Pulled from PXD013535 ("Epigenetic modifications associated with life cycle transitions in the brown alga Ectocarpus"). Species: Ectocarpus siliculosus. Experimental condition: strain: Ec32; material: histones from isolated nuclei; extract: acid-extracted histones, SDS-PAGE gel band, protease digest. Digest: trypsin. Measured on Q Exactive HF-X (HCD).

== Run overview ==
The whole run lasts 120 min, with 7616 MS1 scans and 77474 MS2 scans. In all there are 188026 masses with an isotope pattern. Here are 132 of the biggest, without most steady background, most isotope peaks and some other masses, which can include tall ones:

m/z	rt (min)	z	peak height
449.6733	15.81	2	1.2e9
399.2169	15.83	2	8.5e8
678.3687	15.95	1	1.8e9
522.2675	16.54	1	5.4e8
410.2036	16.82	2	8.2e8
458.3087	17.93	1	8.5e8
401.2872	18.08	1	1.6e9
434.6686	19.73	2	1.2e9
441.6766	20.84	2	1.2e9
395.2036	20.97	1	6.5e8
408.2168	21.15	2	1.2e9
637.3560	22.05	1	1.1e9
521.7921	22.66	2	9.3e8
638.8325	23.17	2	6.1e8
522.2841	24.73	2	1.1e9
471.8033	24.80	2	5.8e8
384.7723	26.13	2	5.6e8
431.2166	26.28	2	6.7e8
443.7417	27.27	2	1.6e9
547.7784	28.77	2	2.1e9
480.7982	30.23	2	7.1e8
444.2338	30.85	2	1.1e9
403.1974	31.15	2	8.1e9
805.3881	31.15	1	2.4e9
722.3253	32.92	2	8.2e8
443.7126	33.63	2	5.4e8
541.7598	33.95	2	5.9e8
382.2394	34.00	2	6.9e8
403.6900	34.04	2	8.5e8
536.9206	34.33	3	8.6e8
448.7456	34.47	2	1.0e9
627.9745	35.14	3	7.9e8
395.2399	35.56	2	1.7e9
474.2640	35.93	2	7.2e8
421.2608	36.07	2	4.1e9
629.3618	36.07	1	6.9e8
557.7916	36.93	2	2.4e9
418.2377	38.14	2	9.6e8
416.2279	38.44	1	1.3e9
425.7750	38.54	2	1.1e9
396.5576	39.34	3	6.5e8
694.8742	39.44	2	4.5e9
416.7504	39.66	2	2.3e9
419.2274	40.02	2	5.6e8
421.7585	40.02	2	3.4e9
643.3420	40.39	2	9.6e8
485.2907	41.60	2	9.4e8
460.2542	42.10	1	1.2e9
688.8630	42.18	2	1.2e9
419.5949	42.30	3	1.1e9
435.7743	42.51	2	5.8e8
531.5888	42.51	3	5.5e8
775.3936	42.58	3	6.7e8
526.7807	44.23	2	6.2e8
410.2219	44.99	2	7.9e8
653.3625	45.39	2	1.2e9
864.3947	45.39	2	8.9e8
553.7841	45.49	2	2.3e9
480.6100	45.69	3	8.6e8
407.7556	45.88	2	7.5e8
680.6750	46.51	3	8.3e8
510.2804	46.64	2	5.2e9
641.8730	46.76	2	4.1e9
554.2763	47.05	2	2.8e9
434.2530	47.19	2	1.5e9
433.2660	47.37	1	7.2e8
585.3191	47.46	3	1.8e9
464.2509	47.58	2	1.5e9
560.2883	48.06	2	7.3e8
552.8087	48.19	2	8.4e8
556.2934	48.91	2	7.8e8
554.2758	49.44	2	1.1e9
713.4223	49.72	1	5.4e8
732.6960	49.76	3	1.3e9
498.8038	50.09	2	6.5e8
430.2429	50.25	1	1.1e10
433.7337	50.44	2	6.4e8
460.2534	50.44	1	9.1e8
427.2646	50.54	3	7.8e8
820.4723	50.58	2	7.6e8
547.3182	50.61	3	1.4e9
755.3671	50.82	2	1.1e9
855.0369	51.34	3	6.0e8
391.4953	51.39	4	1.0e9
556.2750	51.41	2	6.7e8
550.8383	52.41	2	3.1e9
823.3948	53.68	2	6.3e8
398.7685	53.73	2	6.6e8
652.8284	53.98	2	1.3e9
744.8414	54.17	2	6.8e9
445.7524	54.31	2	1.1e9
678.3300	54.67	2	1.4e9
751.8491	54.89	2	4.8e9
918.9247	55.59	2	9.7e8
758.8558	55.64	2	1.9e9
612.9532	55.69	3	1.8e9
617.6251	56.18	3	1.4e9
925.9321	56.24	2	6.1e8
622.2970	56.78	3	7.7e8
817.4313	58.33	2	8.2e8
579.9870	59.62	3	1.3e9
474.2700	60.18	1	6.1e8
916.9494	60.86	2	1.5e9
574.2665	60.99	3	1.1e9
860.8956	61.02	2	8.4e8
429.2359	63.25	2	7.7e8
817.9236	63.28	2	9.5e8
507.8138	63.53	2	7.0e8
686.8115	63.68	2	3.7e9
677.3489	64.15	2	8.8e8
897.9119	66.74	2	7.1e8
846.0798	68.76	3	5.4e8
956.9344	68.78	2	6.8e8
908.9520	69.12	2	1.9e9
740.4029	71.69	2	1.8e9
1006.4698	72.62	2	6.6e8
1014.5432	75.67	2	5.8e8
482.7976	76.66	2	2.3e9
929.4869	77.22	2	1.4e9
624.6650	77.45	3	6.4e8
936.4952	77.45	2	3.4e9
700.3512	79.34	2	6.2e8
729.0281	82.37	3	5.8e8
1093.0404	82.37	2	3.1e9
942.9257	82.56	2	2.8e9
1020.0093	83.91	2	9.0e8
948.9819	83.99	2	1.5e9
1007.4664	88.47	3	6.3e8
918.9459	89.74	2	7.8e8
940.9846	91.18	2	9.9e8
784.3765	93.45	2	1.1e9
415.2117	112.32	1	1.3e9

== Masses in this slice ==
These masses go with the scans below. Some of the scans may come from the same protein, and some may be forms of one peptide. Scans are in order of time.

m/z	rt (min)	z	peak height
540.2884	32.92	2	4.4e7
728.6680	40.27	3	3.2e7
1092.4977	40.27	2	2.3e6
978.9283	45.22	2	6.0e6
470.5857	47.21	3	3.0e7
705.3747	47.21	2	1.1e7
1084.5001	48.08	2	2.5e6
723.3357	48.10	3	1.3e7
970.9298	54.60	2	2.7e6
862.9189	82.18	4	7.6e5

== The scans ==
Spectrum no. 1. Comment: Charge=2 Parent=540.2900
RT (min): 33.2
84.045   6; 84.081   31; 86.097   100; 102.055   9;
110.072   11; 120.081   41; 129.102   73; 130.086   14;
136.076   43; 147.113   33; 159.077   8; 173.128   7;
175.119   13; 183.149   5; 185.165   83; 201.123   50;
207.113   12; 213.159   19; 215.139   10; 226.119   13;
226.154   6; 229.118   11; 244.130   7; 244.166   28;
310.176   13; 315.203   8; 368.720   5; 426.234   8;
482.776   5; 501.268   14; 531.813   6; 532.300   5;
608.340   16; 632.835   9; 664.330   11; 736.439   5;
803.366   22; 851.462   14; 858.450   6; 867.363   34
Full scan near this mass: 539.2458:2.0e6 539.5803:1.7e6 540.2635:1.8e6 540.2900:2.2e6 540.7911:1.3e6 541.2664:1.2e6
Best candidate: DLDKGLQYK
Estimated confidence: 0.99
Identified fragments: 86.097 L/I immonium, 129.102 y1-H2O, 201.123 a2, 136.076 Y immonium, 147.113 y1, 84.081 K-NH3 immonium, 608.340 y5, 130.086 y1-NH3, 851.462 y7, 310.176 y2, 229.118 b2, 426.234 y7²⁺, 84.045 Q-NH3 immonium, 736.439 y6, 482.776 y8²⁺, 368.720 y6²⁺

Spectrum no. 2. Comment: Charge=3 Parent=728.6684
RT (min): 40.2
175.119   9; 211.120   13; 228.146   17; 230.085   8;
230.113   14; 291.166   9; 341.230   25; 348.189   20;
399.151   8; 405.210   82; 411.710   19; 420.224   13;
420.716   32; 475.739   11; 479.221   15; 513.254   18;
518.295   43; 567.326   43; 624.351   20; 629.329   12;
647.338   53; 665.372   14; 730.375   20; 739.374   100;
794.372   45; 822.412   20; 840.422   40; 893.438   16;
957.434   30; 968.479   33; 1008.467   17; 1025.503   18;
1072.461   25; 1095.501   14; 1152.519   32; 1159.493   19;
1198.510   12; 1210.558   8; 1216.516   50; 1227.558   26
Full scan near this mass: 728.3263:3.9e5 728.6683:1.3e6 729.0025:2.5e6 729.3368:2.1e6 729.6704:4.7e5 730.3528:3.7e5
Best candidate: ARLPEGDTQGSDYM[Oxidation]ELGGGSK
Estimated confidence: 0.99
Identified fragments: 739.374 b7, 405.210 y5, 647.338 y7, 1216.516 y12, 794.372 y8, 567.326 b5, 518.295 y6, 840.422 b8, 968.479 b9, 420.716 b8²⁺, 1152.519 y12-CH4SO, 957.434 y9, 1227.558 b12, 1072.461 y10, 341.230 b3, 348.189 y4, 822.412 b8-H2O, 624.351 b6, 730.375 y8-CH4SO, 411.710 b8-H2O²⁺, 1159.493 y11, 513.254 b10²⁺, 1025.503 b10, 228.146 b2, 1008.467 b10-NH3, 893.438 y9-CH4SO, 479.221 y9²⁺, 1095.501 b11-NH3, 230.113 TQ internal, 211.120 b2-NH3, 1198.510 y12-H2O, 629.329 y7-H2O, 475.739 b9-H2O²⁺, 291.166 y3, 399.151 PEGD internal

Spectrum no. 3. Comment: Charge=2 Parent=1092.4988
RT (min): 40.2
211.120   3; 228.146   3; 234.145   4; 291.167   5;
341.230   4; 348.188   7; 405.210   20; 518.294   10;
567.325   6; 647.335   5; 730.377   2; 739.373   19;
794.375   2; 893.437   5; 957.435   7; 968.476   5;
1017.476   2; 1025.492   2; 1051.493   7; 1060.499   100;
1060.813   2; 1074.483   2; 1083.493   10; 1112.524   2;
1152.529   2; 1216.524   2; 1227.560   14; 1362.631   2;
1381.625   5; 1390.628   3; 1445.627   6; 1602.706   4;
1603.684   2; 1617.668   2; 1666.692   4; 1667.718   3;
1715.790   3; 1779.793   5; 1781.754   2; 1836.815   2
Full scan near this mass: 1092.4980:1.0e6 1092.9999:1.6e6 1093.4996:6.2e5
Same neutral mass as scan 2, at another charge and at about the same time. Recurring here: scan 2's y3, y4, y5, y6, y7, y8, y9 and y12.
Best candidate: ARLPEGDTQGSDYM[Oxidation]ELGGGSK
Estimated confidence: 0.99
Identified fragments: 1060.499 parent-CH4SO²⁺, 405.210 y5, 739.373 b7, 1227.560 b12, 518.294 y6, 1083.493 parent-H2O²⁺, 957.435 y9, 348.188 y4, 1445.627 y14, 567.325 b5, 647.335 y7, 893.437 y9-CH4SO, 1779.793 b16, 1381.625 y14-CH4SO, 291.167 y3, 968.476 b9, 1666.692 b15, 341.230 b3, 1602.706 b15-CH4SO, 234.145 y2, 211.120 b2-NH3, 1390.628 b13, 228.146 b2, 1715.790 b16-CH4SO, 1025.492 b10, 1362.631 a13, 730.377 y8-CH4SO, 1112.524 b11, 794.375 y8, 1216.524 y12, 1617.668 y16, 1836.815 b17

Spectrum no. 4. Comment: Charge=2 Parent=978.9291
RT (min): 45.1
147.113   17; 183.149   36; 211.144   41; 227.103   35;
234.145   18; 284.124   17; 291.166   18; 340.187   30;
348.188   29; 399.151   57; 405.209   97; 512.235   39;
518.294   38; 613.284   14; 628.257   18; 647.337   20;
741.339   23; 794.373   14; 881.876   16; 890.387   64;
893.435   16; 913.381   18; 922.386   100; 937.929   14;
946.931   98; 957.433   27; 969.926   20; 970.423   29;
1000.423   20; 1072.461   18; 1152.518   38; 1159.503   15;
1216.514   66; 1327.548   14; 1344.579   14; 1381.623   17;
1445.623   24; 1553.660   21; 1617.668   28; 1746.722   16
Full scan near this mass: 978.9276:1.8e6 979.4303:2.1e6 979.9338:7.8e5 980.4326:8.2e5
Against scan 3, the neutral mass is about 227.14 Da lighter. The peaks in common include scan 3's y5, y6, y7, y8, y9, y12, y14 and y16. Moved by the same mass: that scan's b5 to 340.187 (b3 here), b7 to 512.235 (b5 here), b9 to 741.339 (b7 here), b12 to 1000.423 (b10 here).
Best candidate: LPEGDTQGSDYM[Oxidation]ELGGGSK
Estimated confidence: 0.99
Identified fragments: 922.386 y18²⁺, 946.931 parent-CH4SO²⁺, 405.209 y5, 1216.514 y12, 890.387 y18-CH4SO²⁺, 399.151 PEGD internal, 211.144 b2, 512.235 b5, 518.294 y6, 1152.518 y12-CH4SO, 183.149 a2, 227.103 PE internal, 340.187 b3, 970.423 parent-NH3²⁺, 348.188 y4, 1617.668 y16, 957.433 y9, 1445.623 y14, 741.339 b7, 969.926 parent-H2O²⁺, 647.337 y7, 1000.423 b10, 291.166 y3, 913.381 y18-H2O²⁺, 234.145 y2, 1072.461 y10, 628.257 PEGDTQ internal, 1381.623 y14-CH4SO, 147.113 y1, 284.124 PEG internal, 1746.722 y17, 893.435 y9-CH4SO, 1159.503 y11, 613.284 b6, 794.373 y8, 1327.548 y13-NH3, 1344.579 y13

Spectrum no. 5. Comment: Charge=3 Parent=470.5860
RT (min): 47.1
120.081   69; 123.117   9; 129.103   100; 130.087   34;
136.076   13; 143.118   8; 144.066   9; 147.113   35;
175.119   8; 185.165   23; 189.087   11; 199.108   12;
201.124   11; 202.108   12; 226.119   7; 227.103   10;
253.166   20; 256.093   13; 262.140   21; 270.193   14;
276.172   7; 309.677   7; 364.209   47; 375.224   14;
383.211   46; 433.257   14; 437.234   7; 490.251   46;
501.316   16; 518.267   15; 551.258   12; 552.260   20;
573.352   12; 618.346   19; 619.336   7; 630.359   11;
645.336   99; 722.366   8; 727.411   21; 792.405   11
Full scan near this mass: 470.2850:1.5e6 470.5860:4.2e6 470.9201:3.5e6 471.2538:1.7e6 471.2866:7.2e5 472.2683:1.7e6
Best candidate: IRYPDFKDLDK
Estimated confidence: 0.99
Identified fragments: 129.103 y1-H2O, 645.336 b5, 120.081 F immonium, 490.251 y4, 383.211 y6²⁺, 147.113 y1, 130.087 y1-NH3, 262.140 y2, 253.166 b2-NH3, 618.346 y5, 518.267 b8²⁺, 375.224 y3, 433.257 b3, 270.193 b2, 136.076 Y immonium, 792.405 b6, 309.677 y5²⁺, 276.172 FK internal

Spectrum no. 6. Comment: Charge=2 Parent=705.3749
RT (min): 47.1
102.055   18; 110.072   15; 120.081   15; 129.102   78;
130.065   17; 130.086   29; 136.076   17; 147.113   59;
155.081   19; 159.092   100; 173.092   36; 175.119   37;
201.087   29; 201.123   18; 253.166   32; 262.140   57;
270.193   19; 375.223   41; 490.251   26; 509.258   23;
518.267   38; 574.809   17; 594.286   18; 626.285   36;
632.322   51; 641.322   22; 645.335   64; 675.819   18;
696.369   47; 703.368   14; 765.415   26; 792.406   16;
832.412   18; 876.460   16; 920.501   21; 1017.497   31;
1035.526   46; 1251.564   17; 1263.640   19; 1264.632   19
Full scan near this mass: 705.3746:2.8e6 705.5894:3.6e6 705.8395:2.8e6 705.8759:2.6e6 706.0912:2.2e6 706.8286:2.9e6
The same neutral mass as scan 5, in a different charge state and at about the same time. Recurring here: that scan's b2, b5, b6, b8²⁺, y1, y2, y3 and y4.
Best candidate: IRYPDFKDLDK
Estimated confidence: 0.99
Identified fragments: 129.102 y1-H2O, 645.335 b5, 147.113 y1, 262.140 y2, 632.322 b10²⁺, 696.369 parent-H2O²⁺, 1035.526 b8, 375.223 y3, 518.267 b8²⁺, 253.166 b2-NH3, 130.086 y1-NH3, 765.415 y6, 490.251 y4, 509.258 b8-H2O²⁺, 920.501 b7, 270.193 b2, 1263.640 b10, 574.809 b9²⁺, 136.076 Y immonium, 792.406 b6, 120.081 F immonium

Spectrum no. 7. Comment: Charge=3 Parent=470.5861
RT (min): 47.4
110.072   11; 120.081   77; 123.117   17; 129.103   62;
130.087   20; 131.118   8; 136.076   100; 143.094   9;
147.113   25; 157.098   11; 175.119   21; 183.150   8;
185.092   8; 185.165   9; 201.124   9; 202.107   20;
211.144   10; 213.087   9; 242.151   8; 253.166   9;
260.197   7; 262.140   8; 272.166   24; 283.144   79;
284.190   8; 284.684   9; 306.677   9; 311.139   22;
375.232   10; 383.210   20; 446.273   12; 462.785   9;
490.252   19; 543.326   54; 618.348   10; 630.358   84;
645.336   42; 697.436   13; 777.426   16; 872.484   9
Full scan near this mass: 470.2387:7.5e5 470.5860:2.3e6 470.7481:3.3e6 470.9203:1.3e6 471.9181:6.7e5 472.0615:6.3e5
Same precursor as scan 5 and at about the same time. Recurring here: scan 5's b5, y1, y2, y4, y5 and y6²⁺.
Best candidate: IRYPDFKDLDK
Estimated confidence: 0.99
Identified fragments: 136.076 Y immonium, 120.081 F immonium, 129.103 y1-H2O, 645.336 b5, 147.113 y1, 383.210 y6²⁺, 130.087 y1-NH3, 490.252 y4, 618.348 y5, 253.166 b2-NH3, 262.140 y2
Likely also present: YFSPASLR/2 at m/z 470.75, with 175.119 y1, 311.139 b2, 446.273 y4, 543.326 y5, 630.358 y6, 777.426 y7

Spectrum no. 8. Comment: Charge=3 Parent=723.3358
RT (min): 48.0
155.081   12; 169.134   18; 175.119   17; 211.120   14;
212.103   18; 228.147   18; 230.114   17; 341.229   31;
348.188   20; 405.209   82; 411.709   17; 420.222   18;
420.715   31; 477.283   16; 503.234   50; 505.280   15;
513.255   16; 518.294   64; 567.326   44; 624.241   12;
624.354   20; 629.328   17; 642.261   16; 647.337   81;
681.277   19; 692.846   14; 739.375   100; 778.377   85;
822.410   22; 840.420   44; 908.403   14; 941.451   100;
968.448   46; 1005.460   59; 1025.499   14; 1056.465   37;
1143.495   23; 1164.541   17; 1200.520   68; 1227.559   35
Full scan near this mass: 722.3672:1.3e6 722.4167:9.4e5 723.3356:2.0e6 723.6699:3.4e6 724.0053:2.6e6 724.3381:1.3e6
Against scan 3, this peptide measures about 16.00 Da lighter. Recurring here: that scan's b5, b7, b10, b12, y4, y5, y6 and y7. Moved by the same mass: scan 3's y8 to 778.377, y12 to 1200.520.
Best candidate: ARLPEGDTQGSDYMELGGGSK
Estimated confidence: 0.99
Identified fragments: 739.375 b7, 778.377 y8, 405.209 y5, 647.337 y7, 1200.520 y12, 518.294 y6, 567.326 b5, 840.420 b8, 1056.465 y10, 1227.559 b12, 341.229 b3, 420.715 b8²⁺, 1143.495 y11, 822.410 b8-H2O, 624.354 b6, 348.188 y4, 212.103 TQ-H2O internal, 228.147 b2, 230.114 TQ internal, 411.709 b8-H2O²⁺, 629.328 y7-H2O, 513.255 b10²⁺, 211.120 b2-NH3, 1025.499 b10

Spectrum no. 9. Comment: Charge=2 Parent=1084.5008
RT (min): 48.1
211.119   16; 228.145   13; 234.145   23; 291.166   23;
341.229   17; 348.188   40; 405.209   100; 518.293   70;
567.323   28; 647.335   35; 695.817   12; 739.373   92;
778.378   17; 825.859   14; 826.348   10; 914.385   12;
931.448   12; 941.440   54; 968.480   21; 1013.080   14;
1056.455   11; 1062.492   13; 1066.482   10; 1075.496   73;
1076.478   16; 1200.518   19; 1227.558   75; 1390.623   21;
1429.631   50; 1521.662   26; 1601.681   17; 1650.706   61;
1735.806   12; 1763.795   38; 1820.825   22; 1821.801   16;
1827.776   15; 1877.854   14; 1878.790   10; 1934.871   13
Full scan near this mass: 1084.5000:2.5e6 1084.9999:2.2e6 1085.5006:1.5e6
The same neutral mass as scan 8, at another charge and at about the same time. Shared peaks include that scan's b7, b12, y4, y5, y6, y7, y8 and y12.
Best candidate: ARLPEGDTQGSDYMELGGGSK
Estimated confidence: 0.99
Identified fragments: 405.209 y5, 739.373 b7, 1227.558 b12, 1075.496 parent-H2O²⁺, 518.293 y6, 1650.706 b15, 941.440 y9, 1429.631 y14, 348.188 y4, 1763.795 b16, 647.335 y7, 567.323 b5, 1521.662 b14, 291.166 y3, 234.145 y2, 1820.825 b17, 968.480 b9, 1390.623 b13, 1200.518 y12, 1601.681 y16, 778.378 y8, 341.229 b3, 211.119 b2-NH3, 1827.776 y18, 825.859 b15²⁺, 228.145 b2, 1934.871 b19, 695.817 b13²⁺, 1735.806 a16, 914.385 y18²⁺

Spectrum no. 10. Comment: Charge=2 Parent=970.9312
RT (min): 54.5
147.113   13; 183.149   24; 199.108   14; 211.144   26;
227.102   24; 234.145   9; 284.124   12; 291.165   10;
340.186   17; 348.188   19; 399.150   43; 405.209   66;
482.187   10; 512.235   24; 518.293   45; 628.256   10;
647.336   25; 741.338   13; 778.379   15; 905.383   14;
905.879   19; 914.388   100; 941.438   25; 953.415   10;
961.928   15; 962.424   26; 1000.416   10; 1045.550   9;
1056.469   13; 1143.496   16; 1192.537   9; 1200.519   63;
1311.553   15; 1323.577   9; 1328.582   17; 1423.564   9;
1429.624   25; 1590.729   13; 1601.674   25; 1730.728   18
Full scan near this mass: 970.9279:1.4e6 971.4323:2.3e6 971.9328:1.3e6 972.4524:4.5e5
Against scan 4, this peptide measures about 16.00 Da lighter. Shared peaks include scan 4's b10, y1, y2, y3, y4, y5, y6 and y7. Moved by the same mass: scan 4's y8 to 778.379, y9 to 941.438, y10 to 1056.469, y11 to 1143.496, y12 to 1200.519.
Best candidate: LPEGDTQGSDYMELGGGSK
Estimated confidence: 0.99
Identified fragments: 914.388 y18²⁺, 405.209 y5, 1200.519 y12, 518.293 y6, 399.150 PEGD internal, 962.424 parent-NH3²⁺, 211.144 b2, 647.336 y7, 941.438 y9, 1601.674 y16, 1429.624 y14, 183.149 a2, 227.102 PE internal, 512.235 b5, 905.879 y18-NH3²⁺, 348.188 y4, 1730.728 y17, 340.186 b3, 1328.582 y13, 1143.496 y11, 1311.553 y13-NH3, 961.928 parent-H2O²⁺, 778.379 y8, 905.383 y18-H2O²⁺, 199.108 PE-CO internal, 741.338 b7, 147.113 y1, 1056.469 y10, 284.124 PEG internal, 1000.416 b10, 291.165 y3, 628.256 PEGDTQ internal, 1423.564 b13, 234.145 y2

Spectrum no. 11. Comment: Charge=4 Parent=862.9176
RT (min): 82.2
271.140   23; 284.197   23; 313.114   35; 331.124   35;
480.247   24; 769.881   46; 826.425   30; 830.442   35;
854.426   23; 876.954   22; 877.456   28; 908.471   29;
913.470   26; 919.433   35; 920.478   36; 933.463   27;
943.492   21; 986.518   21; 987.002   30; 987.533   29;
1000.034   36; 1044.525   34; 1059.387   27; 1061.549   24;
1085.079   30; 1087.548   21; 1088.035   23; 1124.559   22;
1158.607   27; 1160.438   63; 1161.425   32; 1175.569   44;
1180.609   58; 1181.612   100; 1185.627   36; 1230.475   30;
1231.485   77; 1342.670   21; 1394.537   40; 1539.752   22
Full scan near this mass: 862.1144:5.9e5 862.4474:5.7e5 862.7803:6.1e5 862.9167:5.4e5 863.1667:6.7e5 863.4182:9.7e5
Best candidate: AVTDGDRVVFDWDGYTIGYNGNLFETNKGPK
Estimated confidence: 0.90
Identified fragments: 769.881 y14²⁺, 1175.569 b11, 920.478 y8, 1044.525 y19²⁺, 826.425 y15²⁺, 987.002 y18²⁺, 877.456 y16²⁺+i, 913.470 b9, 876.954 y16²⁺

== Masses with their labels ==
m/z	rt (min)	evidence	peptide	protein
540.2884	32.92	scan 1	DLDKGLQYK	peptidylprolyl isomerase (D8LGT5)
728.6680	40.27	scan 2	ARLPEGDTQGSDYM[Oxidation]ELGGGSK	peptidylprolyl isomerase (D8LGT5)
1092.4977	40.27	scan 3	ARLPEGDTQGSDYM[Oxidation]ELGGGSK	peptidylprolyl isomerase (D8LGT5)
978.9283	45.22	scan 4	LPEGDTQGSDYM[Oxidation]ELGGGSK	peptidylprolyl isomerase (D8LGT5)
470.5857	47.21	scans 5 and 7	IRYPDFKDLDK	peptidylprolyl isomerase (D8LGT5)
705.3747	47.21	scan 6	IRYPDFKDLDK	peptidylprolyl isomerase (D8LGT5)
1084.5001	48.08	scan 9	ARLPEGDTQGSDYMELGGGSK	peptidylprolyl isomerase (D8LGT5)
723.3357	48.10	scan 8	ARLPEGDTQGSDYMELGGGSK	peptidylprolyl isomerase (D8LGT5)
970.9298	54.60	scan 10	LPEGDTQGSDYMELGGGSK	peptidylprolyl isomerase (D8LGT5)
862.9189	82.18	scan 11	AVTDGDRVVFDWDGYTIGYNGNLFETNKGPK	peptidylprolyl isomerase (D8LGT5)

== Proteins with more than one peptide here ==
- Scans 1, 2, 3, 4, 5, 6, 7, 8, 9, 10 and 11: 5 peptides of peptidylprolyl isomerase (Esi_0176_0065, D8LGT5). These scans cover residues 97-117, 124-139 and 148-178 of its 283 residues.